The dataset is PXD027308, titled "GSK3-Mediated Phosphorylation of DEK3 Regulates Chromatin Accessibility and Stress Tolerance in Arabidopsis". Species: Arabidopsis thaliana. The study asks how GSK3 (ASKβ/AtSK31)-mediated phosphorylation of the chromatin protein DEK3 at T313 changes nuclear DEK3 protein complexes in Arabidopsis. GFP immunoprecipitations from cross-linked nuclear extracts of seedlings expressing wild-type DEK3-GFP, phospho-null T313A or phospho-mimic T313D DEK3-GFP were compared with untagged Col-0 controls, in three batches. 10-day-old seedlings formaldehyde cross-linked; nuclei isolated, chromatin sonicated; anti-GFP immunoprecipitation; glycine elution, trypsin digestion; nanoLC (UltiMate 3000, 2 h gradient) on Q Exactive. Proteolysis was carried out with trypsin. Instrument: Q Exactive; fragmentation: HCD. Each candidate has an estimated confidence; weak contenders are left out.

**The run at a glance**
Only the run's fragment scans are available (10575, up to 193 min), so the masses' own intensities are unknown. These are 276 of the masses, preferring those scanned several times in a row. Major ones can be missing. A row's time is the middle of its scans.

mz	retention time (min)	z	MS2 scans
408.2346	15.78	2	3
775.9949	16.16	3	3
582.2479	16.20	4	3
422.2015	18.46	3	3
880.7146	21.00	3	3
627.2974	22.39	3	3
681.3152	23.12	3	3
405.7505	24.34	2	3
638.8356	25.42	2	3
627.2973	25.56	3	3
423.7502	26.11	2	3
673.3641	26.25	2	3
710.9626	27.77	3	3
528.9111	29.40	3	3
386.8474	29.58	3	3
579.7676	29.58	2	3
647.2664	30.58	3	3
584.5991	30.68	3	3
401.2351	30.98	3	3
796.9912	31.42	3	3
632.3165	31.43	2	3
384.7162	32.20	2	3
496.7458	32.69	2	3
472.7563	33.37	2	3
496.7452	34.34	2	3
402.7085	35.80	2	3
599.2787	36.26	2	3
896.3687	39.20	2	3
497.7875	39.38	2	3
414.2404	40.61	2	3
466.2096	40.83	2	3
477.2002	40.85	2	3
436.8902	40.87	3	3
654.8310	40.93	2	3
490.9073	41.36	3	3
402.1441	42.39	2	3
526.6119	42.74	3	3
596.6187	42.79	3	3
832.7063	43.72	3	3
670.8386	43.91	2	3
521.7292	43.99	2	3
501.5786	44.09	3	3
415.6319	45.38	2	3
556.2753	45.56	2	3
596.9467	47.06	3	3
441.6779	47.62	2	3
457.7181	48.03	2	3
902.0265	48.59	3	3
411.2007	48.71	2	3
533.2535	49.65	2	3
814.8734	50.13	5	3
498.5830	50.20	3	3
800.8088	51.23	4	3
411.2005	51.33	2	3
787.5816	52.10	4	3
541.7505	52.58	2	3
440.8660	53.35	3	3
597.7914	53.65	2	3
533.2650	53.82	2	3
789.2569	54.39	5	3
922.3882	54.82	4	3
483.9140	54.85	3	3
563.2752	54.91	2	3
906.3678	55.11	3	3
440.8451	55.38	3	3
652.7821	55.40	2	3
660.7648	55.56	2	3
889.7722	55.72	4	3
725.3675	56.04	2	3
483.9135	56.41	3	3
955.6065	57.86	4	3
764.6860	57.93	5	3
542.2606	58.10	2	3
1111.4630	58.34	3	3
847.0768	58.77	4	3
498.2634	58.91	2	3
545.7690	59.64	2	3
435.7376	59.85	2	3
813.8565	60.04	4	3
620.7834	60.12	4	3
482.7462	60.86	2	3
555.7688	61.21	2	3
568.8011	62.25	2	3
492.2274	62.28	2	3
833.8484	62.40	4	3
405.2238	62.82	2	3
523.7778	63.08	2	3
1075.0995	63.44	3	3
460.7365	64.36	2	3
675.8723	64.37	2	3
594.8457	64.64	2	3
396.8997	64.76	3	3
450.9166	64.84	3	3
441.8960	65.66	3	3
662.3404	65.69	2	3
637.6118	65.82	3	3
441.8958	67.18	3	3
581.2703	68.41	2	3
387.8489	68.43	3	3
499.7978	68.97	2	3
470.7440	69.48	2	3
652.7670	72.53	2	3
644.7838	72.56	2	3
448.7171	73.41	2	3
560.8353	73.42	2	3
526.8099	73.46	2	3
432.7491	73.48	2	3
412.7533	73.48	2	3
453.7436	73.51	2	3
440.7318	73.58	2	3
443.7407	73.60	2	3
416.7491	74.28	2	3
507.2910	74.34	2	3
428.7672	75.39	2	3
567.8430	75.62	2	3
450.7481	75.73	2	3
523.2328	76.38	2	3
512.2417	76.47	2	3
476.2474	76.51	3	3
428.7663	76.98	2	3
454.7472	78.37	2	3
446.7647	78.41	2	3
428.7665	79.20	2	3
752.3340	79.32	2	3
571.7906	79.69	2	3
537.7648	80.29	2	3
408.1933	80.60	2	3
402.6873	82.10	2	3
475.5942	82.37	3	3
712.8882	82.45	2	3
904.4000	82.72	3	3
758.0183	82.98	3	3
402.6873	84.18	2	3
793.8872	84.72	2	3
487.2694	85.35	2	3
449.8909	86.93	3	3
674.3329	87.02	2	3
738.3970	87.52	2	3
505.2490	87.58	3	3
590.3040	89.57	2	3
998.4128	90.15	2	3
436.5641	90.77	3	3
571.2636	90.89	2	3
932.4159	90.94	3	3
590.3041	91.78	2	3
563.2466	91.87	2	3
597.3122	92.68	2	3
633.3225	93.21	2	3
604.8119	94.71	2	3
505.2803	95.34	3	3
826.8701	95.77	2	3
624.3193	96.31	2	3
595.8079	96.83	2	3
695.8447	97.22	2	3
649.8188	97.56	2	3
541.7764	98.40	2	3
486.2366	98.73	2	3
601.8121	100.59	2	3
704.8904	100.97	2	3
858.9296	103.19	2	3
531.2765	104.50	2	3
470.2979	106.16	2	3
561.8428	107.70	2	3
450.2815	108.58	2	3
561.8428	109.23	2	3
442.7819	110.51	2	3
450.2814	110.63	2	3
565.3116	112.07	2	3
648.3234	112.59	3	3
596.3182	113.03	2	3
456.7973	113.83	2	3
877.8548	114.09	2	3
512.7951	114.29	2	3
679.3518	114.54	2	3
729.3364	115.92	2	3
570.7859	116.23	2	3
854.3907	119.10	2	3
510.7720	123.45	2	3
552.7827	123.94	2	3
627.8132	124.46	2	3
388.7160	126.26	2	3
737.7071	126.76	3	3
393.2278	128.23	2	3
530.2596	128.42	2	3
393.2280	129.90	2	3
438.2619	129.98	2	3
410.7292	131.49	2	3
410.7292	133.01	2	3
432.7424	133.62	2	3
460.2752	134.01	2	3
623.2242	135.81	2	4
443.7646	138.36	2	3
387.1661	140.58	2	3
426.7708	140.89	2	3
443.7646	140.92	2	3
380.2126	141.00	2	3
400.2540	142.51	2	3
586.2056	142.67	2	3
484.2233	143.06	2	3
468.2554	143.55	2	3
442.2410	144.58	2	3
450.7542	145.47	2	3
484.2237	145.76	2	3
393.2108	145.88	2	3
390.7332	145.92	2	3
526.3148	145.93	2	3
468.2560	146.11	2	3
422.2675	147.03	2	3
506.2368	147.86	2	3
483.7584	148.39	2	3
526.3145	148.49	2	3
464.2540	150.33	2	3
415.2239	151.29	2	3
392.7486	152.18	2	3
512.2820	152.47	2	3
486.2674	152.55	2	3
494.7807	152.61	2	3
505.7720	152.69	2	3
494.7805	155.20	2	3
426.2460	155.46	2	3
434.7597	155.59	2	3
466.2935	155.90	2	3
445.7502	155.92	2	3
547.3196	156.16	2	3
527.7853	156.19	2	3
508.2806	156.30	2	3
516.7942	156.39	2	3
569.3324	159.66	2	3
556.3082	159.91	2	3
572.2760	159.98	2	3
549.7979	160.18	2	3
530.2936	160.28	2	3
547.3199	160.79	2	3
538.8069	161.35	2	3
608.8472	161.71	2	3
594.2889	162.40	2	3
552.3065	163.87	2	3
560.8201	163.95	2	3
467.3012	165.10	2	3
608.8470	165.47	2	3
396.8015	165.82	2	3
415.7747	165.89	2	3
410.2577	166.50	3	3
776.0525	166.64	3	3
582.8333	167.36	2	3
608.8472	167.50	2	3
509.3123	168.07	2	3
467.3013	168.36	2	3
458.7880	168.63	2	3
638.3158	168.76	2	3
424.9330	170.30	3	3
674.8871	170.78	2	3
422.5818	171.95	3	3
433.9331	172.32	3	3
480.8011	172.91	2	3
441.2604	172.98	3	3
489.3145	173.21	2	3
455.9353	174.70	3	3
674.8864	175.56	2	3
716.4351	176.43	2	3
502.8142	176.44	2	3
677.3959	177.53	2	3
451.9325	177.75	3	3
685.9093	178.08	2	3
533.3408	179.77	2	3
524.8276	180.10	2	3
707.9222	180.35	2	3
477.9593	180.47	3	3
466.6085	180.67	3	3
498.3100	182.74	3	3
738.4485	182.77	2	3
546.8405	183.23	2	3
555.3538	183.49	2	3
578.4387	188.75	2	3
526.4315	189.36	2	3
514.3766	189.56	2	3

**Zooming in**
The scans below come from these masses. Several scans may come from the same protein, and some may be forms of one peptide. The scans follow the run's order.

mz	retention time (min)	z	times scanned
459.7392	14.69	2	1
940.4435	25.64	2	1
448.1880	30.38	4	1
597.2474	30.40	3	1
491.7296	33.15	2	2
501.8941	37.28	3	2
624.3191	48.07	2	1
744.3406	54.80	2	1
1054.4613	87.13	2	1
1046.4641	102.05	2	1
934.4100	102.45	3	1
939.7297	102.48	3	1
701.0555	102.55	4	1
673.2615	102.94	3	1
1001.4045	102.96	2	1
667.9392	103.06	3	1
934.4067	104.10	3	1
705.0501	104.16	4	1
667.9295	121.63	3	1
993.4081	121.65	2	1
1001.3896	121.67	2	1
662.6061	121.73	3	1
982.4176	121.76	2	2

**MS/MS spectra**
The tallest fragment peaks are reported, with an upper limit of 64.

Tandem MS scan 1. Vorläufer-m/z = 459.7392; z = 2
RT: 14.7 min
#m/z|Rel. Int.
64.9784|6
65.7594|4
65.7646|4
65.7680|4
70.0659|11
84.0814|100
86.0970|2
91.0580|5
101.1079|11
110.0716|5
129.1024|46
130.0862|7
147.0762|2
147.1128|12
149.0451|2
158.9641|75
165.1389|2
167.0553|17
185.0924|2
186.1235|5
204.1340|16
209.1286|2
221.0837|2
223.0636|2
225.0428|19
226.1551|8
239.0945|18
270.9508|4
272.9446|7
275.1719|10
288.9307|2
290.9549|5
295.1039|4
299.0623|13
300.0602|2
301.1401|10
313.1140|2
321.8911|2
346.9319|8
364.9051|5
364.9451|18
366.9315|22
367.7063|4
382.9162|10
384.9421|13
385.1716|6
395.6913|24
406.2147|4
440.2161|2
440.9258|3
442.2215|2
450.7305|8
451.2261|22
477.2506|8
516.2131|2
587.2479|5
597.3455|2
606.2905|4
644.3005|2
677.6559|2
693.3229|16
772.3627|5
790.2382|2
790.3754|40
Fragment assignments: 70.07 = Imm-P, 84.08 = Imm-K-NH3, 101.11 = a1, 129.10 = y1-H2O, 130.09 = y1-NH3, 147.11 = y1, 186.12 = y2-H2O, 204.13 = y2, 209.13 = b2-NH3, 226.16 = b2, 275.17 = y3, 385.17 = int. PSEA, 395.69 = y8++, 406.21 = y4, 450.73 = parent-H2O++, 451.23 = parent-NH3++, 477.25 = y5, 516.21 = int. PSEAM, 587.25 = int. PSEAMA, 606.29 = y6, 644.30 = b6, 693.32 = y7, 772.36 = b8, 790.38 = y8
Proposed sequence: KPSEAMAGK
Confidence in the match: very strong, 99%

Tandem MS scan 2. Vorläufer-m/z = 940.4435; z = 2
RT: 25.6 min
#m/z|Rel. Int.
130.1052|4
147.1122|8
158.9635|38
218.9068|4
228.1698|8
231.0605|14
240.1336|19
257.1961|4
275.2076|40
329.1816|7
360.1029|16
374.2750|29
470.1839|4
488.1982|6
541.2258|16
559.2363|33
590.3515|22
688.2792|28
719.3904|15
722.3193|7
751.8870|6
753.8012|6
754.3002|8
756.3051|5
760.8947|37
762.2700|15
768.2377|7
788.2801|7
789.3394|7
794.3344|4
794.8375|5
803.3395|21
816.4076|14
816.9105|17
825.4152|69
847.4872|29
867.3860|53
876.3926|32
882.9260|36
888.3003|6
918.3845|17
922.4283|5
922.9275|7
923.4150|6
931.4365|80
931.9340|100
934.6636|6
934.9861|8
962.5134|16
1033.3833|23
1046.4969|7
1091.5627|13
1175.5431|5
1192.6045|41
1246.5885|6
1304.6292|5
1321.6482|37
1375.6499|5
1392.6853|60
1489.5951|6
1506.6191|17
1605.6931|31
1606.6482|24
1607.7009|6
Fragment assignments: 147.11 = y1, 228.17 = int. VK, 231.06 = b2, 257.20 = y2-H2O, 275.21 = y2, 329.18 = int. EKA, 360.10 = b3, 374.28 = y3, 470.18 = b4-H2O, 488.20 = b4, 541.23 = b5-H2O, 559.24 = b5, 590.35 = y5, 688.28 = b6, 719.39 = y6, 751.89 = y13-H2O++, 753.80 = b13++, 754.30 = b13++ 13C, 760.89 = y13++, 794.33 = b14-H2O++, 794.84 = b14-NH3++, 803.34 = b14++, 816.41 = y14-H2O++, 816.91 = y14-NH3++, 825.42 = y14++, 847.49 = y7, 867.39 = b15++, 882.93 = y15++, 931.44 = parent-H2O++, 931.93 = parent-NH3++, 962.51 = y8, 1033.38 = b9, 1091.56 = y9, 1192.60 = y10, 1304.63 = y11-NH3, 1321.65 = y11, 1375.65 = y12-NH3, 1392.69 = y12, 1489.60 = b13-NH3, 1506.62 = b13, 1605.69 = b14
Proposed sequence: DDEKAETEDKESEVKK
Confidence in the match: very strong, 99%

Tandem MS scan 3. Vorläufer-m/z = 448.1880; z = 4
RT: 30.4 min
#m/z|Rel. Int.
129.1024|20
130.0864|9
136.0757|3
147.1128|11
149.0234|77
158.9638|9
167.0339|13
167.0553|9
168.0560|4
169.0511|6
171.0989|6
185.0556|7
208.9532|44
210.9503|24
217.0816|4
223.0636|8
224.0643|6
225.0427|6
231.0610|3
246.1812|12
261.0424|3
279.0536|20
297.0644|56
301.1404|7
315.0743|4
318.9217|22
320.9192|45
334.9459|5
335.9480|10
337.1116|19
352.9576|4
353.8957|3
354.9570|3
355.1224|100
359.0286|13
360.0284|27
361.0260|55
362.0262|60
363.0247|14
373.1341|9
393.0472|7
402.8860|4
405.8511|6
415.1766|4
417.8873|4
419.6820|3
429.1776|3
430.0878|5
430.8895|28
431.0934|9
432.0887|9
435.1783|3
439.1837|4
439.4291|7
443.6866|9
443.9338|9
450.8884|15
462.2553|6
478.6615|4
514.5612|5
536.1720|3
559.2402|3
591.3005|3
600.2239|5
Fragment assignments: 129.10 = y1-H2O, 130.09 = y1-NH3, 147.11 = y1, 231.06 = b2, 246.18 = y2, 443.69 = parent-H2O++++, 443.93 = parent-NH3++++, 462.26 = y4, 478.66 = b8++, 536.17 = b9++, 559.24 = b5, 591.30 = y5, 600.22 = b10++
Proposed sequence: DDEKAETEDKESEVK with a calcium ion in place of two protons (+37.947 Da) (unlocalised)
Confidence in the match: weak, 40%

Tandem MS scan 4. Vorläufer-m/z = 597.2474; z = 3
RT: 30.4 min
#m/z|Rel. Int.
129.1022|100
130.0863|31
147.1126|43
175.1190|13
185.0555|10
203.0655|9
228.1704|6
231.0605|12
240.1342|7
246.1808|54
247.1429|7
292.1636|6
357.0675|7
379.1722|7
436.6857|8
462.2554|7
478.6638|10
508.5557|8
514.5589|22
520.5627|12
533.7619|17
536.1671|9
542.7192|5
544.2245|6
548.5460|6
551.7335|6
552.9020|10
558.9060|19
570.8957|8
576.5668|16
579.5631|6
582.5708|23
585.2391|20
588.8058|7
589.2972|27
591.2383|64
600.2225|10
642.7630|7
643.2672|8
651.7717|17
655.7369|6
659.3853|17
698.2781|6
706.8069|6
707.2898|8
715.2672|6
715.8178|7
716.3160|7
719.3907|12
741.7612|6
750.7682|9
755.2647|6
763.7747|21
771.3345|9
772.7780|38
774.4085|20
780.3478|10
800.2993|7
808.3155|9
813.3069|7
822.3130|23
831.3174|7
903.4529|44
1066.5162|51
Against scan 2, this peptide measures about 90.15 Da lighter. Recurring here: scan 2's b2 and y1. Shifted by that mass, divided by the ion's charge: that scan's b15++ to 822.31 (b14++ here), y13++ to 715.82 (y12++ here), y14++ to 780.35 (y13++ here).
Fragment assignments: 129.10 = y1-H2O, 130.09 = y1-NH3, 147.11 = y1, 203.07 = a2, 228.17 = y2-H2O, 231.06 = b2, 246.18 = y2, 462.26 = y4, 478.66 = b8++, 520.56 = y13+++, 551.73 = y9++, 558.91 = y14+++, 591.24 = parent-H2O+++, 600.22 = b10++, 642.76 = y11-H2O++, 643.27 = y11-H2O++ 13C, 651.77 = y11++, 655.74 = b11-H2O++, 706.81 = y12-H2O++, 715.82 = y12++, 716.32 = y12++ 13C, 719.39 = y6, 763.77 = b13-H2O++, 771.33 = y13-H2O++, 772.78 = b13++, 780.35 = y13++, 813.31 = b14-H2O++, 822.31 = b14++
Proposed sequence: DDEKAETEDKESEVK + a calcium ion in place of two protons (+37.947 Da) (site open)
Confidence in the match: strong, 90%

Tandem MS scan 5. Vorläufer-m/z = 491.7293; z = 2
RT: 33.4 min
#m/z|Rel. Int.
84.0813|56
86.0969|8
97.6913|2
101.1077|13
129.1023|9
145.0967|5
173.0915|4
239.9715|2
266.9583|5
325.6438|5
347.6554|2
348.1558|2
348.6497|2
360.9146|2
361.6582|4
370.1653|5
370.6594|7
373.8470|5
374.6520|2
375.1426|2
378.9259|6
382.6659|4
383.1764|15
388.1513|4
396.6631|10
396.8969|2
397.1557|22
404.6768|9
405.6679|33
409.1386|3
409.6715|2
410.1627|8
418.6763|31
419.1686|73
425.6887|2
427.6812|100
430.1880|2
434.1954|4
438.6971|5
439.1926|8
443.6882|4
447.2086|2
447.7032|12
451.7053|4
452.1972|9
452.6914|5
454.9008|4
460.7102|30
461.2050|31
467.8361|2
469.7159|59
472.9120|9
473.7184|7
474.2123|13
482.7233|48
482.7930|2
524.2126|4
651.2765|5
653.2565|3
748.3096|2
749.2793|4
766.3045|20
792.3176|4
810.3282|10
Fragment assignments: no assignments
Proposed sequence: not identified

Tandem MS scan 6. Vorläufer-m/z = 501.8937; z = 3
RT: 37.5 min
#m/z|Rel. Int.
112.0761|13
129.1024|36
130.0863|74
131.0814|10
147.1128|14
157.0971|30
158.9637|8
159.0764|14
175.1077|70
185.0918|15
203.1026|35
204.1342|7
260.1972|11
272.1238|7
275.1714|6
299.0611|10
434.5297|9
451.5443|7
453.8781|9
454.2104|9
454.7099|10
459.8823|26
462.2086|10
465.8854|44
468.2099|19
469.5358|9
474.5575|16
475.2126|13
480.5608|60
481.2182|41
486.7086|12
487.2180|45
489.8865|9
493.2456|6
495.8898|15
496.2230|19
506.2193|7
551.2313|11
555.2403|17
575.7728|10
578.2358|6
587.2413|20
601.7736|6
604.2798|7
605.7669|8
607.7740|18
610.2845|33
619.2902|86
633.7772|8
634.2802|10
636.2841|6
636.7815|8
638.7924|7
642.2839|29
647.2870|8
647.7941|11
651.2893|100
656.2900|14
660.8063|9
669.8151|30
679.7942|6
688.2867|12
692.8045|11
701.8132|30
Against scan 1, this peptide measures about 585.20 Da heavier. The peaks in common include that scan's y1, y2 and y3.
Fragment assignments: 129.10 = y1-H2O, 130.09 = y1-NH3, 147.11 = y1, 175.11 = a2, 185.09 = b2-H2O, 203.10 = b2, 204.13 = y2, 272.12 = b3-H2O, 275.17 = y3, 434.53 = y12+++, 454.71 = y9-CH4SO++, 468.21 = y13+++, 480.56 = parent-CH4SO+++, 486.71 = y9++, 493.25 = y5, 495.89 = parent-H2O+++, 496.22 = parent-NH3+++, 506.22 = b9++, 551.23 = y10++, 575.77 = y11-CH4SO++, 607.77 = y11++, 619.29 = y12-CH4SO++, 642.28 = y12-H2O++, 651.29 = y12++, 669.82 = y13-CH4SO++, 692.80 = y13-H2O++, 701.81 = y13++
Proposed sequence: TTSLEKPSEAM[Oxidation]AGK with a calcium ion in place of two protons (+37.947 Da); the site is not settled
Confidence in the match: strong, 90%

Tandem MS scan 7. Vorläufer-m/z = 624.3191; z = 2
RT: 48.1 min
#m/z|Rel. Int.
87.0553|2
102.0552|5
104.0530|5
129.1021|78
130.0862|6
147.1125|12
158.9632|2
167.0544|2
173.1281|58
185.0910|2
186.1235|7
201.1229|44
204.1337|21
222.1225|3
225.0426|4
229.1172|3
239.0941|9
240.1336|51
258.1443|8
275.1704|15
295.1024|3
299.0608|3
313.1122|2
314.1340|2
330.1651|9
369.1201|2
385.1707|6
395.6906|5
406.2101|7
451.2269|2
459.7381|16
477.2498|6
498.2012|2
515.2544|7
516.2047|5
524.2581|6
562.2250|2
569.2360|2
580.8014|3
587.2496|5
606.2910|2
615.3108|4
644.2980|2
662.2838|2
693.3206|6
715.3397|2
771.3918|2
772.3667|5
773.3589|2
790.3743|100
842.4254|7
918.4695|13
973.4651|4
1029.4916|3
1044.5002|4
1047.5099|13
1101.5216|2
Compared with scan 1, this peptide measures about 329.16 Da heavier. Recurring here: scan 1's y2, y3, y4, y5, y6, y7, y8 and y8++. Shifted by that mass: scan 1's b6 to 973.47 (b9 here), b8 to 1101.52 (b11 here).
Fragment assignments: 102.06 = Imm-E, 104.05 = Imm-M, 129.10 = y1-H2O, 130.09 = y1-NH3, 147.11 = y1, 173.13 = a2, 185.09 = int. PS, 186.12 = y2-H2O, 201.12 = b2, 204.13 = y2, 258.14 = y3-NH3, 275.17 = y3, 314.13 = int. PSE, 330.17 = b3, 385.17 = int. PSEA, 395.69 = y8++, 406.21 = y4, 451.23 = y9-NH3++, 459.74 = y9++, 477.25 = y5, 515.25 = y10-H2O++, 524.26 = y10++, 580.80 = y11++, 587.25 = int. PSEAMA, 606.29 = y6, 615.31 = parent-H2O++, 693.32 = y7, 771.39 = b7, 772.37 = y8-H2O, 790.37 = y8, 842.43 = b8, 918.47 = y9, 973.47 = b9, 1029.49 = y10-H2O, 1044.50 = b10, 1047.51 = y10, 1101.52 = b11
Proposed sequence: SLEKPSEAMAGK
Confidence in the match: very strong, 99%

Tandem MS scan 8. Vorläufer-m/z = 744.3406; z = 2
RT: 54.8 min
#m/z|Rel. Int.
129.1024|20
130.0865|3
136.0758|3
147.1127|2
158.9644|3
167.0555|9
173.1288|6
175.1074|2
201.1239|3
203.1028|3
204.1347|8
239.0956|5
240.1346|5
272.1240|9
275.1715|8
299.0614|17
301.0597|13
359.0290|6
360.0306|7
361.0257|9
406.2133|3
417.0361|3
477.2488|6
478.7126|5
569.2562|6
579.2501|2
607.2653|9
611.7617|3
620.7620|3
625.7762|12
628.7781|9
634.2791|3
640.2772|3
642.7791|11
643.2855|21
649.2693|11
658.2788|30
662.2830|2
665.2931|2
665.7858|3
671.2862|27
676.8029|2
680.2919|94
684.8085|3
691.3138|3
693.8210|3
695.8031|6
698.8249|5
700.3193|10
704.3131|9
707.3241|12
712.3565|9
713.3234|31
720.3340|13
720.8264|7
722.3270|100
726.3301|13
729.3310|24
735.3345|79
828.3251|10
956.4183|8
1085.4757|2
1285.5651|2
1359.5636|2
Against scan 6, the neutral mass is about 15.99 Da lighter. Shared peaks include scan 6's b2, y1, y2 and y3. Moved by the same mass, divided by the ion's charge: scan 6's y5 to 477.25, y9++ to 478.71, y12++ to 643.29, y13++ to 693.82.
Fragment assignments: 129.10 = y1-H2O, 130.09 = y1-NH3, 147.11 = y1, 175.11 = a2, 203.10 = b2, 204.13 = y2, 272.12 = b3-H2O, 275.17 = y3, 406.21 = y4, 477.25 = y5, 478.71 = y9++, 607.27 = b11++, 642.78 = b12++, 643.29 = y12++, 662.28 = b13-H2O++, 671.29 = b13++, 684.81 = y13-H2O++, 693.82 = y13++, 735.33 = parent-H2O++, 828.33 = y8, 956.42 = y9, 1285.57 = y12
Proposed sequence: TTSLEKPSEAMAGK + a calcium ion in place of two protons (+37.947 Da) (site open)
Confidence in the match: strong, 90%

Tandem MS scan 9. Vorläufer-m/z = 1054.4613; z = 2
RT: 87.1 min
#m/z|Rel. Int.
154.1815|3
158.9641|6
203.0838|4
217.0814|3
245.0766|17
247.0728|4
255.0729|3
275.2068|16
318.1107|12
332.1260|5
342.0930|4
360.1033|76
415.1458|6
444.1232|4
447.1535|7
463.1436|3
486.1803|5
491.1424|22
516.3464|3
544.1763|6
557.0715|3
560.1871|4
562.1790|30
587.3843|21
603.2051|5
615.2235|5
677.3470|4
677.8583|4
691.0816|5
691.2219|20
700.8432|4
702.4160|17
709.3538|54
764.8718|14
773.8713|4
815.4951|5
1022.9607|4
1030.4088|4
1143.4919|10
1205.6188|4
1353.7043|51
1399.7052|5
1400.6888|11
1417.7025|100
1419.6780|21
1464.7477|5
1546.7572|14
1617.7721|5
Fragment assignments: 203.08 = int. MA, 217.08 = a2, 245.08 = b2, 247.07 = int. DM, 275.21 = y2, 318.11 = int. DMA, 332.13 = int. MAE, 342.09 = b3-H2O, 360.10 = b3, 447.15 = int. EDMA, 491.14 = b4, 516.35 = y4, 544.18 = b5-H2O, 562.18 = b5, 587.38 = y5, 603.21 = int. PDNM[Oxidation]E, 677.35 = y12-CH4SO++, 691.22 = b6, 700.84 = y12-NH3++, 702.42 = y6, 709.35 = y12++, 764.87 = y13-H2O++, 773.87 = y13++, 815.50 = y7, 1205.62 = y10, 1353.70 = y12-CH4SO, 1417.70 = y12, 1546.76 = y13, 1617.77 = y14
Proposed sequence: DEDMAEPDNM[Oxidation]EIDAQIKK
Confidence in the match: very strong, 99%

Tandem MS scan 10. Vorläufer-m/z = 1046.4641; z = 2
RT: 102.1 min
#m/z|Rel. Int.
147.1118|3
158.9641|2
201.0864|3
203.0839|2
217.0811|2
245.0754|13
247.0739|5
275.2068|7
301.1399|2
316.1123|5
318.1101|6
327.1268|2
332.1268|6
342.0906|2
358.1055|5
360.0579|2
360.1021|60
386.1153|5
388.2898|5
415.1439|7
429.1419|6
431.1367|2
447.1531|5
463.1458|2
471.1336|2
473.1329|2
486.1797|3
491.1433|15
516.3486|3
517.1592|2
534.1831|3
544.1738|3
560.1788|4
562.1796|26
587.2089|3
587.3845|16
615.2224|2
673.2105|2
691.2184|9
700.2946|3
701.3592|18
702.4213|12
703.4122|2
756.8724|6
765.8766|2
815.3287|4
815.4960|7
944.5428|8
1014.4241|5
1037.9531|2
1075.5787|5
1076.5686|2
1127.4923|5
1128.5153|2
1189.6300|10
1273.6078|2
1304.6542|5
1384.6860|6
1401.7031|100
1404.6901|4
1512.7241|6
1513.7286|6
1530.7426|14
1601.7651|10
Compared with scan 9, the neutral mass is about 15.99 Da lighter. The peaks in common include that scan's b4, b5, b6, y2, y4, y5, y6 and y7. Shifted by that mass, divided by the ion's charge: that scan's y10 to 1189.63, y12 to 1401.70, y12++ to 701.36, y13 to 1530.74, y13++ to 765.88.
Fragment assignments: 147.11 = y1, 201.09 = int. AE, 203.08 = int. MA, 217.08 = a2, 245.08 = b2, 247.07 = int. DM, 275.21 = y2, 318.11 = int. DMA, 327.13 = int. PDN, 332.13 = int. MAE, 342.09 = b3-H2O, 360.10 = b3, 388.29 = y3, 447.15 = int. EDMA, 463.15 = a4, 473.13 = b4-H2O, 491.14 = b4, 516.35 = y4, 534.18 = a5, 544.17 = b5-H2O, 562.18 = b5, 587.21 = int. PDNME, 587.38 = y5, 673.21 = b6-H2O, 691.22 = b6, 700.29 = int. PDNMEI, 701.36 = y12++, 702.42 = y6, 756.87 = y13-H2O++, 765.88 = y13++, 815.50 = y7, 944.54 = y8, 1037.95 = parent-NH3++, 1075.58 = y9, 1189.63 = y10, 1304.65 = y11, 1384.69 = y12-NH3, 1401.70 = y12, 1512.72 = y13-H2O, 1513.73 = y13-NH3, 1530.74 = y13, 1601.77 = y14
Proposed sequence: DEDMAEPDNMEIDAQIKK
Confidence in the match: very strong, 99%

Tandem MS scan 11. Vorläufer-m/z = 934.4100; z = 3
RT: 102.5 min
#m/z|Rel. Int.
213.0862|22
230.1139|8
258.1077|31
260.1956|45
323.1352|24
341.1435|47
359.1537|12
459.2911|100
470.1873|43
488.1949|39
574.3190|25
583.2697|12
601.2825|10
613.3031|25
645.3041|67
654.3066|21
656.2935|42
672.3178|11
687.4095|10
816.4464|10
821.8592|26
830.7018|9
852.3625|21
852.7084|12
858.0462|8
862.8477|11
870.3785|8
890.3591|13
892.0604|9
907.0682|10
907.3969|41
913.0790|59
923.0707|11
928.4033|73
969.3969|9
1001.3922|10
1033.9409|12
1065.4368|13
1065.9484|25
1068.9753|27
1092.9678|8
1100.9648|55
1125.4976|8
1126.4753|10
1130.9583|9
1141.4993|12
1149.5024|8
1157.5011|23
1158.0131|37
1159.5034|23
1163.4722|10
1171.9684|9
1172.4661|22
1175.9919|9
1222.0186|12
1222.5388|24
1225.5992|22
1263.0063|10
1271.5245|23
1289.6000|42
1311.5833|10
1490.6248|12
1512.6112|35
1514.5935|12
Fragment assignments: 213.09 = b2-H2O, 230.11 = int. TQ, 258.11 = int. QE, 260.20 = y2, 341.14 = b3-H2O, 359.15 = b3, 459.29 = y4, 470.19 = b4-H2O, 488.19 = b4, 574.32 = y5, 583.27 = b5-H2O, 601.28 = b5, 613.30 = y11-CH4SO++, 645.30 = y11++, 654.31 = b6-H2O, 672.32 = b6, 687.41 = y6, 816.45 = y7, 821.86 = y14++, 862.85 = b15++, 870.38 = y15-H2O++, 913.08 = parent-CH4SO+++, 928.40 = parent-H2O+++, 969.40 = y17-CH4SO++, 1001.39 = y17++, 1065.44 = y18++, 1068.98 = y19-CH4SO++, 1100.96 = y19++, 1141.50 = b10-H2O, 1157.50 = y20++, 1159.50 = b10, 1163.47 = b20-NH3++, 1171.97 = b20++, 1172.47 = b20++ 13C, 1222.02 = y21++, 1225.60 = y11-CH4SO, 1263.01 = b22-NH3++, 1271.52 = b22++, 1289.60 = y11, 1512.61 = b13
Proposed sequence: ETQELAKDEDMAEPDNM[Oxidation]EIDAQIK + a sodium ion in place of a proton (+21.982 Da) (site open)
Confidence in the match: strong, 90%

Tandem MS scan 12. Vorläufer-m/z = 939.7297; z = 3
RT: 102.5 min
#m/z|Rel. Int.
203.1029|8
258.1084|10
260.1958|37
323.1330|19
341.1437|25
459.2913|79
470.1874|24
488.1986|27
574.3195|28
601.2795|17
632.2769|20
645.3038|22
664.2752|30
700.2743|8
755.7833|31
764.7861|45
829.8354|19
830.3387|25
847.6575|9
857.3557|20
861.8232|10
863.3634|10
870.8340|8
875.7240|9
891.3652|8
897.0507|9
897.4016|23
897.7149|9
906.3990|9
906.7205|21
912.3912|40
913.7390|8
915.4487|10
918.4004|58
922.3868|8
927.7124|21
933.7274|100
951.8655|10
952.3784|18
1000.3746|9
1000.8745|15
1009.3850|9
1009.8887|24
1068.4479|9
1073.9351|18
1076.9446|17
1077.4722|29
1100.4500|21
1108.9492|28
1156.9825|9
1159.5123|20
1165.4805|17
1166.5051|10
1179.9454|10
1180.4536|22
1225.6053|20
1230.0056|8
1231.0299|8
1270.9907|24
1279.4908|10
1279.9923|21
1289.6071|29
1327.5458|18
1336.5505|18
Fragment assignments: 203.10 = a2, 258.11 = int. QE, 260.20 = y2, 341.14 = b3-H2O, 459.29 = y4, 470.19 = b4-H2O, 488.20 = b4, 574.32 = y5, 601.28 = b5, 645.30 = y11++, 755.78 = b13-H2O++, 764.79 = b13++, 829.84 = y14++, 830.34 = y14++ 13C, 861.82 = b15-H2O++, 870.83 = b15++, 915.45 = b8, 918.40 = parent-CH4SO+++, 933.73 = parent-H2O+++, 951.87 = y16++, 1000.37 = y17-H2O++, 1000.87 = y17-NH3++, 1009.39 = y17++, 1076.94 = y19-CH4SO++, 1100.45 = y19-NH3++, 1108.95 = y19++, 1156.98 = y20-NH3++, 1159.51 = b10, 1165.48 = y20++, 1179.95 = b20++, 1180.45 = b20++ 13C, 1225.61 = y11-CH4SO, 1230.01 = y21++, 1270.99 = b22-NH3++, 1279.49 = b22++, 1279.99 = b22++ 13C, 1289.61 = y11
Proposed sequence: ETQELAKDEDMAEPDNM[Oxidation]EIDAQIK + a calcium ion in place of two protons (+37.947 Da) (site open)
Confidence in the match: weak, 40%

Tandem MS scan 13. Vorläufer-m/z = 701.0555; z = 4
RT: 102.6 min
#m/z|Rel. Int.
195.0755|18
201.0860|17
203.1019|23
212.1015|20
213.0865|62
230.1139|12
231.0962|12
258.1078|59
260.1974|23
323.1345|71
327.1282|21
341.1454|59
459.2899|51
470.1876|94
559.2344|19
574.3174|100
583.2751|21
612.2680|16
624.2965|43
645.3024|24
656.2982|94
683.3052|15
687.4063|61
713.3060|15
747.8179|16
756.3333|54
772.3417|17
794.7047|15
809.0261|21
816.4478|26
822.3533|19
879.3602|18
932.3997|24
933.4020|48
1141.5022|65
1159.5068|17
Fragment assignments: 201.09 = int. AE, 203.10 = a2, 212.10 = int. TQ-H2O, 213.09 = b2-H2O, 230.11 = int. TQ, 231.10 = b2, 258.11 = int. QE, 260.20 = y2, 341.15 = b3-H2O, 459.29 = y4, 470.19 = b4-H2O, 574.32 = y5, 583.28 = b5-H2O, 656.30 = y11++, 687.41 = y6, 747.82 = y13-NH3++, 756.33 = y13++, 816.45 = y7, 879.36 = y15++, 1141.50 = b10-H2O, 1159.51 = b10
Proposed sequence: ETQELAKDEDMAEPDNMEIDAQIK with a potassium ion in place of a proton (+37.956 Da); the site is not settled
Confidence in the match: weak, 40%

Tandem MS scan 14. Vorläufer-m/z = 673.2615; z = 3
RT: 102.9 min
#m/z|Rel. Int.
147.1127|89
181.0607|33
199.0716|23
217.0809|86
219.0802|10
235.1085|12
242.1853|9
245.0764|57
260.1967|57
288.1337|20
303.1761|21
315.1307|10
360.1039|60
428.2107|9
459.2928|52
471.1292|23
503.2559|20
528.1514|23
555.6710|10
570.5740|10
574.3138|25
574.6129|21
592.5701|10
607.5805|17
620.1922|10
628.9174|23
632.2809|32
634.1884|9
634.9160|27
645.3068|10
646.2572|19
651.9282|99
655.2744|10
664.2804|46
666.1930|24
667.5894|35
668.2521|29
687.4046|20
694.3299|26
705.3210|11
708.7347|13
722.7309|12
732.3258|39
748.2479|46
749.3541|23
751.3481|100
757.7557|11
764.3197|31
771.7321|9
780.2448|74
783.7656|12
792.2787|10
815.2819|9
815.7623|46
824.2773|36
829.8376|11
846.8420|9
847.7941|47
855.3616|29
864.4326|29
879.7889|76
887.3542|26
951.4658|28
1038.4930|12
Compared with scan 10, this peptide measures about 74.15 Da lighter. Recurring here: scan 10's b2, b3 and y1.
Fragment assignments: 147.11 = y1, 217.08 = a2, 242.19 = y2-H2O, 245.08 = b2, 260.20 = y2, 315.13 = int. DAQ, 360.10 = b3, 428.21 = int. IDAQ, 459.29 = y4, 574.31 = y5, 634.92 = y16+++, 645.31 = y11++, 651.93 = parent-CH4SO+++, 667.59 = parent-NH3+++, 687.40 = y6, 764.32 = y13++, 829.84 = y14++, 887.35 = y15++
Proposed sequence: DEDMAEPDNM[Oxidation]EIDAQIK plus a calcium ion in place of two protons (+37.947 Da), site not determined
Confidence in the match: strong, 90%

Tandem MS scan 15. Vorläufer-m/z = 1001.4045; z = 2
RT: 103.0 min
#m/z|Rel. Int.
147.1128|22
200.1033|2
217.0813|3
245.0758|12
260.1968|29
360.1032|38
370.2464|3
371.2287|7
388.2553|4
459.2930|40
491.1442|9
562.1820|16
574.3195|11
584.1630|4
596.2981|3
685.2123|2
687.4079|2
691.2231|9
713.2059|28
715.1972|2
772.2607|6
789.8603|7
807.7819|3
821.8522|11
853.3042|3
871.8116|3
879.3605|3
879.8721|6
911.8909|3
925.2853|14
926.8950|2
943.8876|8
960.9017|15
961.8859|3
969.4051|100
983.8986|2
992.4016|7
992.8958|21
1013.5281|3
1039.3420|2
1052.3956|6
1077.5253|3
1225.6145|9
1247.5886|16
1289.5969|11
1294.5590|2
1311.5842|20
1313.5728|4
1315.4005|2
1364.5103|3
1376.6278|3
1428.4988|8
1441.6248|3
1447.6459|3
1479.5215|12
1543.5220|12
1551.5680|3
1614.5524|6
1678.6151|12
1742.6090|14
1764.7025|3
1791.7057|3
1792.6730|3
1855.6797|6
Against scan 11, the neutral mass is about 799.41 Da lighter. Recurring here: scan 11's y2, y4, y5, y6, y11 and y14++. Moved by the same mass: scan 11's b13 to 713.21 (b6 here).
Fragment assignments: 147.11 = y1, 200.10 = int. AQ, 217.08 = a2, 245.08 = b2, 260.20 = y2, 360.10 = b3, 370.25 = y3-H2O, 371.23 = y3-NH3, 388.26 = y3, 459.29 = y4, 491.14 = b4, 562.18 = b5, 574.32 = y5, 685.21 = a6, 687.41 = y6, 713.21 = b6, 789.86 = y14-CH4SO++, 821.85 = y14++, 879.36 = y15++, 911.89 = y16-CH4SO++, 925.29 = b8, 943.89 = y16++, 969.41 = parent-CH4SO++, 992.40 = parent-H2O++, 992.90 = parent-NH3++, 1013.53 = y9-CH4SO, 1077.53 = y9, 1289.60 = y11, 1315.40 = b11, 1376.63 = y12-CH4SO, 1428.50 = b12, 1479.52 = b13-CH4SO, 1543.52 = b13, 1614.55 = b14, 1678.62 = b15-CH4SO, 1742.61 = b15, 1791.71 = b16-CH4SO, 1855.68 = b16
Proposed sequence: DEDMAEPDNM[Oxidation]EIDAQIK plus a sodium ion in place of a proton (+21.982 Da), site not determined
Confidence in the match: strong, 90%

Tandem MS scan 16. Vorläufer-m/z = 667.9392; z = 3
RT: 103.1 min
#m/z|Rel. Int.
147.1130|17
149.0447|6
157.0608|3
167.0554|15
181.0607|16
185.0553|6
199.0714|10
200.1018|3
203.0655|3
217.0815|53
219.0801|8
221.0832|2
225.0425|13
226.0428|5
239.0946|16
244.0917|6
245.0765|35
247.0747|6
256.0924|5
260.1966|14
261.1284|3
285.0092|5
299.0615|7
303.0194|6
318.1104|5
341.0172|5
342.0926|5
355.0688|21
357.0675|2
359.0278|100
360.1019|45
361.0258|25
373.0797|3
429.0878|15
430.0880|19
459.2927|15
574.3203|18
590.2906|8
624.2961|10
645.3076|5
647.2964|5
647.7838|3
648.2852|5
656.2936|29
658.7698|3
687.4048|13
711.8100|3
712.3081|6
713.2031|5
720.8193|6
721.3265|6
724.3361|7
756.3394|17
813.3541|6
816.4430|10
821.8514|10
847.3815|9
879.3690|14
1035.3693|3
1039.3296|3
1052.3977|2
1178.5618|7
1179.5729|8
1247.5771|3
The same neutral mass as scan 15, at another charge and at about the same time. Recurring here: that scan's b6, y1, y2, y4, y5, y6, y14++ and y15++.
Fragment assignments: 147.11 = y1, 200.10 = int. AQ, 217.08 = a2, 219.08 = int. DM-CO, 245.08 = b2, 247.07 = int. DM, 260.20 = y2, 318.11 = int. DMA, 342.09 = b3-H2O, 360.10 = b3, 459.29 = y4, 574.32 = y5, 645.31 = y11++, 687.40 = y6, 711.81 = y12-H2O++, 712.31 = y12-NH3++, 713.20 = b6, 720.82 = y12++, 721.33 = y12++ 13C, 724.34 = y13-CH4SO++, 756.34 = y13++, 816.44 = y7, 821.85 = y14++, 879.37 = y15++, 1039.33 = b9
Proposed sequence: DEDMAEPDNM[Oxidation]EIDAQIK, carrying a sodium ion in place of a proton (+21.982 Da) at an undetermined site
Confidence in the match: strong, 90%

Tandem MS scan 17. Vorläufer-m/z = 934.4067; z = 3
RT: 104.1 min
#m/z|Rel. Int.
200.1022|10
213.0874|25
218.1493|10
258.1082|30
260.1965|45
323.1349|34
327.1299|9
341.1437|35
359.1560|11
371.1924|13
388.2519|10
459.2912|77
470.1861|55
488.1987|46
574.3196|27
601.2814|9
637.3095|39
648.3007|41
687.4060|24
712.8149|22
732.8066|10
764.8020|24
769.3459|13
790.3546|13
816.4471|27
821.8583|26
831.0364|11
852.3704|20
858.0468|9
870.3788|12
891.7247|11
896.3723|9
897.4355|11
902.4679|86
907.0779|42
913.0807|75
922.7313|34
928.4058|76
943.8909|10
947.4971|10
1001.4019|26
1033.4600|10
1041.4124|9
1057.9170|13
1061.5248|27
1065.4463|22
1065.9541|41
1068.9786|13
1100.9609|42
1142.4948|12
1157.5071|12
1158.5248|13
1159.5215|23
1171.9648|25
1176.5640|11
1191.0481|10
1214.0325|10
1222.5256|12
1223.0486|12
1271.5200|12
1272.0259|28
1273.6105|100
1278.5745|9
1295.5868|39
The same precursor as scan 11, but 2 min later. A modification may sit on another residue here, which would move the fragments between the two sites. Shared peaks include that scan's y5, y6, y7, y14++, y17++, y18++, y19++ and y20++.
Fragment assignments: 200.10 = int. AQ, 213.09 = b2-H2O, 258.11 = int. QE, 260.20 = y2, 327.13 = int. PDN, 341.14 = b3-H2O, 359.16 = b3, 371.19 = int. QEL, 388.25 = y3, 459.29 = y4, 470.19 = b4-H2O, 488.20 = b4, 574.32 = y5, 601.28 = b5, 637.31 = y11++, 687.41 = y6, 712.81 = y12++, 764.80 = b13++, 816.45 = y7, 821.86 = y14++, 870.38 = y15-H2O++, 897.44 = b8-H2O, 913.08 = parent-CH4SO+++, 928.41 = parent-H2O+++, 943.89 = y16++, 947.50 = y8, 1001.40 = y17++, 1033.46 = y18-CH4SO++, 1057.92 = b18++, 1061.52 = y9, 1065.45 = y18++, 1065.95 = y18++ 13C, 1068.98 = y19-CH4SO++, 1100.96 = y19++, 1142.49 = b10-NH3, 1157.51 = y20++, 1158.52 = y10-H2O, 1159.52 = b10, 1171.96 = b20++, 1176.56 = y10, 1271.52 = b22++, 1272.03 = b22++ 13C, 1273.61 = y11
Proposed sequence: ETQELAKDEDM[Oxidation]AEPDNMEIDAQIK and a sodium ion in place of a proton (+21.982 Da), position not fixed by the fragments
Confidence in the match: strong, 90%

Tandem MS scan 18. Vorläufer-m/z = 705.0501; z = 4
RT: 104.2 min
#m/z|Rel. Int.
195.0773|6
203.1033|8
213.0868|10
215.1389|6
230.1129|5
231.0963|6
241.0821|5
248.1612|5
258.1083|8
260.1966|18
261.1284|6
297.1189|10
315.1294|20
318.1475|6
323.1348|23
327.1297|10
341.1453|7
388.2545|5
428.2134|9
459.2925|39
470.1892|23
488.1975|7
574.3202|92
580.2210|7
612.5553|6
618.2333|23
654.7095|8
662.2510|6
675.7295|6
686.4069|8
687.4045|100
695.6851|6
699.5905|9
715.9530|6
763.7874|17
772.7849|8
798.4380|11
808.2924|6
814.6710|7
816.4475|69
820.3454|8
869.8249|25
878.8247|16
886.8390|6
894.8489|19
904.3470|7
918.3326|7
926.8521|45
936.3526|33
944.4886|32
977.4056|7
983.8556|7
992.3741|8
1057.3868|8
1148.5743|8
Relative to scan 14, this peptide measures about 799.41 Da heavier. Recurring here: scan 14's y2, y4, y5 and y6.
Fragment assignments: 203.10 = a2, 213.09 = b2-H2O, 230.11 = int. TQ, 231.10 = b2, 258.11 = int. QE, 260.20 = y2, 315.13 = int. DAQ, 327.13 = int. PDN, 341.15 = b3-H2O, 388.25 = y3, 428.21 = int. IDAQ, 459.29 = y4, 470.19 = b4-H2O, 488.20 = b4, 574.32 = y5, 687.40 = y6, 715.95 = y18+++, 763.79 = b13-H2O++, 772.78 = b13++, 798.44 = y7-H2O, 816.45 = y7, 820.35 = y21+++, 869.82 = b15-H2O++, 878.82 = b15++, 926.85 = b16-H2O++, 936.35 = b8-NH3, 992.37 = b17-H2O++, 1057.39 = b18-NH3++
Proposed sequence: ETQELAKDEDM[Oxidation]AEPDNMEIDAQIK plus a calcium ion in place of two protons (+37.947 Da), site not determined
Confidence in the match: moderate, 80%
Next best: ETQELAKDEDMAEPDNM[Oxidation]EIDAQIK and a calcium ion in place of two protons (+37.947 Da), position not fixed by the fragments, very weak, 10%

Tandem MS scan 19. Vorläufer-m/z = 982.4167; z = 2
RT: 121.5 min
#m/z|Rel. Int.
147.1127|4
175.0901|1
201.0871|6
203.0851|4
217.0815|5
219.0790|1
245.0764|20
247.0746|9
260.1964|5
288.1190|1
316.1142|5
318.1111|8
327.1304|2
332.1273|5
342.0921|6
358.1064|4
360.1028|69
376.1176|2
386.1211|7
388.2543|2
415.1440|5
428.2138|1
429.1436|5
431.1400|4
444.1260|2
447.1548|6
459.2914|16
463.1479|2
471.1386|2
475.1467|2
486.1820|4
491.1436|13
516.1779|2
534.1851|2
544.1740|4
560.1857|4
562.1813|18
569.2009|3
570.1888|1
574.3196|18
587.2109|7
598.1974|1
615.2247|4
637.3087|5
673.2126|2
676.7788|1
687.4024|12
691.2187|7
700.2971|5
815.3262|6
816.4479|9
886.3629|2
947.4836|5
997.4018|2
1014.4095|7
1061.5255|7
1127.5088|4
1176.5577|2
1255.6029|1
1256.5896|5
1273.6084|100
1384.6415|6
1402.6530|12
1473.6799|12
Relative to scan 10, this peptide measures about 128.09 Da lighter. Recurring here: that scan's b2, b3, b4, b5, b6 and y1. Moved by the same mass: that scan's y3 to 260.20 (y2 here), y4 to 388.25 (y3 here), y5 to 459.29 (y4 here), y6 to 574.32 (y5 here), y7 to 687.40 (y6 here).
Fragment assignments: 147.11 = y1, 175.09 = int. MA-CO, 201.09 = int. AE, 203.09 = int. MA, 217.08 = a2, 219.08 = int. DM-CO, 245.08 = b2, 247.07 = int. DM, 260.20 = y2, 318.11 = int. DMA, 327.13 = int. PDN, 332.13 = int. MAE, 342.09 = b3-H2O, 358.11 = int. EDM-H2O, 360.10 = b3, 376.12 = int. EDM, 388.25 = y3, 428.21 = int. IDAQ, 447.15 = int. EDMA, 459.29 = y4, 463.15 = a4, 491.14 = b4, 534.19 = a5, 544.17 = b5-H2O, 562.18 = b5, 574.32 = y5, 587.21 = int. PDNME, 637.31 = y11++, 673.21 = b6-H2O, 687.40 = y6, 691.22 = b6, 700.30 = int. PDNMEI, 816.45 = y7, 947.48 = y8, 1061.53 = y9, 1176.56 = y10, 1255.60 = y11-H2O, 1256.59 = y11-NH3, 1273.61 = y11, 1384.64 = y12-H2O, 1402.65 = y12, 1473.68 = y13
Proposed sequence: DEDMAEPDNMEIDAQIK
Confidence in the match: very strong, 99%

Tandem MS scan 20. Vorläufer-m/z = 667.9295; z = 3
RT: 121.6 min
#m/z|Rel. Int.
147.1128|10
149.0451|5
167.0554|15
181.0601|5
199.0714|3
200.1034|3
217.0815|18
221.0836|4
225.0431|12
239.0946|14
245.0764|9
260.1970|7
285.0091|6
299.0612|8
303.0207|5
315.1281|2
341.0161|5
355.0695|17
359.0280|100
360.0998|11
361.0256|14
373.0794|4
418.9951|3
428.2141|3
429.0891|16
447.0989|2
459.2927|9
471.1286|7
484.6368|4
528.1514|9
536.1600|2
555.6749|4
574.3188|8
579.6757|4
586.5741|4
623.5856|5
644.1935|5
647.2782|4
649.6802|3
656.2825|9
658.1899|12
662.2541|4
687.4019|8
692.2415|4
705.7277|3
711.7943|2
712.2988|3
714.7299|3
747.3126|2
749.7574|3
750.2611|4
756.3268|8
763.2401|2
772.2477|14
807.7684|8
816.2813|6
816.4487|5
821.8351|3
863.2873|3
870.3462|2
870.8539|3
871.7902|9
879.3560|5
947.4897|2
Compared with scan 14, the neutral mass is about 16.00 Da lighter. Shared peaks include scan 14's b2, b3, y1, y2, y4, y5 and y6. Shifted by that mass, divided by the ion's charge: that scan's y13++ to 756.33, y14++ to 821.84, y15++ to 879.36.
Fragment assignments: 147.11 = y1, 217.08 = a2, 245.08 = b2, 260.20 = y2, 315.13 = int. DAQ, 360.10 = b3, 428.21 = int. IDAQ, 459.29 = y4, 574.32 = y5, 586.57 = y15+++, 662.25 = parent-NH3+++, 687.40 = y6, 711.79 = y12-H2O++, 712.30 = y12-NH3++, 747.31 = y13-H2O++, 756.33 = y13++, 816.45 = y7, 821.84 = y14++, 870.35 = y15-H2O++, 870.85 = y15-NH3++, 879.36 = y15++, 947.49 = y8
Proposed sequence: DEDMAEPDNMEIDAQIK plus a calcium ion in place of two protons (+37.947 Da), site not determined
Confidence in the match: strong, 90%

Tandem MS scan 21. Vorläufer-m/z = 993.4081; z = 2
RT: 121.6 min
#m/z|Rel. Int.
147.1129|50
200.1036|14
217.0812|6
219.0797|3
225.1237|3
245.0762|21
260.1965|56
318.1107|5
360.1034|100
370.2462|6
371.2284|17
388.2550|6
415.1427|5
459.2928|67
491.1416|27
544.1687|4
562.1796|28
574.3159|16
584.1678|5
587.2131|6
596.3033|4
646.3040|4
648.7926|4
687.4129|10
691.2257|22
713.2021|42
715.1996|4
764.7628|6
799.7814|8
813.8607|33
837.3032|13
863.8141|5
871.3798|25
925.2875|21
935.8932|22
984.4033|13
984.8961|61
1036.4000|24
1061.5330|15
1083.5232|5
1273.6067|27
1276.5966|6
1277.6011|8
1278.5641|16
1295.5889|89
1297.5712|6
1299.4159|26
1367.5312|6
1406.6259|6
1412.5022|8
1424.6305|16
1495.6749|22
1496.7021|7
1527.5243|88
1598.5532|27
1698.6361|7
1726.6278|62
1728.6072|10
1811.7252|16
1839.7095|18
Against scan 15, the neutral mass is about 15.99 Da lighter. The peaks in common include that scan's b5, b8, y1, y2, y3, y4, y5 and y6. Shifted by that mass: scan 15's b11 to 1299.42, b12 to 1412.50, b13 to 1527.52, b14 to 1598.55, b15 to 1726.63.
Fragment assignments: 147.11 = y1, 200.10 = int. AQ, 217.08 = a2, 245.08 = b2, 260.20 = y2, 318.11 = int. DMA, 360.10 = b3, 370.25 = y3-H2O, 371.23 = y3-NH3, 388.26 = y3, 459.29 = y4, 491.14 = b4, 544.17 = b5-H2O, 562.18 = b5, 574.32 = y5, 687.41 = y6, 691.23 = b6, 813.86 = y14++, 871.38 = y15++, 925.29 = b8, 935.89 = y16++, 984.40 = parent-H2O++, 984.90 = parent-NH3++, 1061.53 = y9, 1277.60 = y11-H2O, 1278.56 = y11-NH3, 1295.59 = y11, 1299.42 = b11, 1406.63 = y12-H2O, 1412.50 = b12, 1424.63 = y12, 1495.67 = y13, 1527.52 = b13, 1598.55 = b14, 1726.63 = b15, 1839.71 = b16
Proposed sequence: DEDMAEPDNMEIDAQIK and a sodium ion in place of a proton (+21.982 Da), position not fixed by the fragments
Confidence in the match: strong, 90%

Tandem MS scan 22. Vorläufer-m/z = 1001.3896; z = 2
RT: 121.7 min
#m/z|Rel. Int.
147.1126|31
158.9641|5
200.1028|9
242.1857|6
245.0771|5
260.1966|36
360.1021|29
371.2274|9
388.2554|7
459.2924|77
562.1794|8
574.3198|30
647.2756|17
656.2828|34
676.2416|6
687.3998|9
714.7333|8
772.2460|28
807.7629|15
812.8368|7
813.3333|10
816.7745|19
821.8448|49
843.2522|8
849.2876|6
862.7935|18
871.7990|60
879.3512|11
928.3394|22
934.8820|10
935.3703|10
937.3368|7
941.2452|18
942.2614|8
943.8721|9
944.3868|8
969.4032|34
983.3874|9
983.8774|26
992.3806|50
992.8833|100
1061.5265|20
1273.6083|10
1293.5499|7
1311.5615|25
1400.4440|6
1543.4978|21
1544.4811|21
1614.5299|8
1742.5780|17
The same neutral mass as scan 20, at another charge and at about the same time. A modification may sit on another residue here, which would move the fragments between the two sites. The peaks in common include that scan's b3, y1, y2, y4, y5, y6, y14++ and y15++.
Fragment assignments: 147.11 = y1, 200.10 = int. AQ, 242.19 = y2-H2O, 245.08 = b2, 260.20 = y2, 360.10 = b3, 371.23 = y3-NH3, 388.26 = y3, 459.29 = y4, 562.18 = b5, 574.32 = y5, 647.28 = y11-H2O++, 656.28 = y11++, 687.40 = y6, 812.84 = y14-H2O++, 813.33 = y14-NH3++, 821.84 = y14++, 879.35 = y15++, 934.88 = y16-H2O++, 935.37 = y16-NH3++, 941.25 = b8, 943.87 = y16++, 992.38 = parent-H2O++, 992.88 = parent-NH3++, 1061.53 = y9, 1293.55 = y11-H2O, 1311.56 = y11, 1543.50 = b13, 1614.53 = b14, 1742.58 = b15
Proposed sequence: DEDMAEPDNMEIDAQIK with a calcium ion in place of two protons (+37.947 Da); the site is not settled
Confidence in the match: strong, 90%

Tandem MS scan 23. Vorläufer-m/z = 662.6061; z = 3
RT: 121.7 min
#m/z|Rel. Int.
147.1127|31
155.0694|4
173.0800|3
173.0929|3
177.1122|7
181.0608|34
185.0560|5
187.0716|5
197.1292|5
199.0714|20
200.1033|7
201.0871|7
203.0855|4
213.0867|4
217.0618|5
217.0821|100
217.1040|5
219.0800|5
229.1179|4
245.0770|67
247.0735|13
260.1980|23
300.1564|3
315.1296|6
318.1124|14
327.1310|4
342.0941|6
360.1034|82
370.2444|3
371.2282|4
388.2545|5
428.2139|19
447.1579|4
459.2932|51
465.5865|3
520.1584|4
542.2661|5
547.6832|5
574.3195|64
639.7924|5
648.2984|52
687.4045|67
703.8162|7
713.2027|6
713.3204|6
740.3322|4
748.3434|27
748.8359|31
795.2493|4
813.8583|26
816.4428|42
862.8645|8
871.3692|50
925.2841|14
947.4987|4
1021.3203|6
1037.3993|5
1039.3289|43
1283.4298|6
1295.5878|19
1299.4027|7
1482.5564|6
The same neutral mass as scan 21, in a different charge state and at about the same time. Recurring here: scan 21's y2, y3, y4, y5, y6, y11, y14++ and y15++.
Fragment assignments: 147.11 = y1, 173.09 = int. AE-CO, 187.07 = int. DA, 200.10 = int. AQ, 201.09 = int. AE, 203.09 = int. MA, 217.08 = a2, 219.08 = int. DM-CO, 229.12 = int. ID, 245.08 = b2, 247.07 = int. DM, 260.20 = y2, 300.16 = int. IDA, 315.13 = int. DAQ, 318.11 = int. DMA, 342.09 = b3-H2O, 360.10 = b3, 370.24 = y3-H2O, 371.23 = y3-NH3, 388.25 = y3, 428.21 = int. IDAQ, 459.29 = y4, 574.32 = y5, 639.79 = y11-NH3++, 648.30 = y11++, 687.40 = y6, 703.82 = y12-H2O++, 748.34 = y13++, 813.86 = y14++, 816.44 = y7, 862.86 = y15-NH3++, 871.37 = y15++, 925.28 = b8, 1021.32 = b9-H2O, 1039.33 = b9, 1295.59 = y11, 1299.40 = b11
Proposed sequence: DEDMAEPDNMEIDAQIK + a sodium ion in place of a proton (+21.982 Da) (site open)
Confidence in the match: strong, 90%

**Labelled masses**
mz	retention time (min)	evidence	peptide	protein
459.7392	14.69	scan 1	KPSEAMAGK	DEK3
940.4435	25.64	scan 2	DDEKAETEDKESEVKK	DEK3
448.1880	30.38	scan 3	DDEKAETEDKESEVK + a calcium ion in place of two protons (+37.947 Da) (site open) (only a guess)	DEK3, if the peptide is right
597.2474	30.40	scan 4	DDEKAETEDKESEVK plus a calcium ion in place of two protons (+37.947 Da), site not determined	DEK3
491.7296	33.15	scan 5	unassigned	-
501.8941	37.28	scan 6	TTSLEKPSEAM[Oxidation]AGK with a calcium ion in place of two protons (+37.947 Da) (unlocalised)	DEK3
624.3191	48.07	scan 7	SLEKPSEAMAGK	DEK3
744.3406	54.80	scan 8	TTSLEKPSEAMAGK plus a calcium ion in place of two protons (+37.947 Da), site not determined	DEK3
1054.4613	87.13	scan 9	DEDMAEPDNM[Oxidation]EIDAQIKK	DEK3
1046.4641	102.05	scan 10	DEDMAEPDNMEIDAQIKK	DEK3
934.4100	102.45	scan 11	ETQELAKDEDMAEPDNM[Oxidation]EIDAQIK + a sodium ion in place of a proton (+21.982 Da) (site open)	DEK3
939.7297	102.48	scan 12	ETQELAKDEDMAEPDNM[Oxidation]EIDAQIK with a calcium ion in place of two protons (+37.947 Da) (unlocalised) (only a guess)	DEK3, if the peptide is right
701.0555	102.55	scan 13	ETQELAKDEDMAEPDNMEIDAQIK + a potassium ion in place of a proton (+37.956 Da) (site open) (only a guess)	DEK3, if the peptide is right
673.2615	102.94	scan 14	DEDMAEPDNM[Oxidation]EIDAQIK + a calcium ion in place of two protons (+37.947 Da) (site open)	DEK3
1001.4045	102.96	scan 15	DEDMAEPDNM[Oxidation]EIDAQIK with a sodium ion in place of a proton (+21.982 Da); the site is not settled	DEK3
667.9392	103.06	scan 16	DEDMAEPDNM[Oxidation]EIDAQIK plus a sodium ion in place of a proton (+21.982 Da), site not determined	DEK3
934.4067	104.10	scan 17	ETQELAKDEDM[Oxidation]AEPDNMEIDAQIK plus a sodium ion in place of a proton (+21.982 Da), site not determined	DEK3
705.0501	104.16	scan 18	ETQELAKDEDM[Oxidation]AEPDNMEIDAQIK plus a calcium ion in place of two protons (+37.947 Da), site not determined (site uncertain)	DEK3
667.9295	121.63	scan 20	DEDMAEPDNMEIDAQIK with a calcium ion in place of two protons (+37.947 Da) (unlocalised)	DEK3
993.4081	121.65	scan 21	DEDMAEPDNMEIDAQIK and a sodium ion in place of a proton (+21.982 Da), position not fixed by the fragments	DEK3
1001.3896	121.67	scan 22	DEDMAEPDNMEIDAQIK with a calcium ion in place of two protons (+37.947 Da); the site is not settled	DEK3
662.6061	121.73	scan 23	DEDMAEPDNMEIDAQIK plus a sodium ion in place of a proton (+21.982 Da), site not determined	DEK3
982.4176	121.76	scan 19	DEDMAEPDNMEIDAQIK	DEK3

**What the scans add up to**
- Scans 1, 2, 4, 6, 7, 8, 9, 10, 11, 14, 15, 16, 17, 18, 19, 20, 21, 22 and 23: 8 peptides of DEK domain-containing chromatin-associated protein 3 (DEK3, Q9SUA1). These scans cover residues 16-29 and 36-76 of its 763 residues. Scans 3, 12 and 13 may belong here too.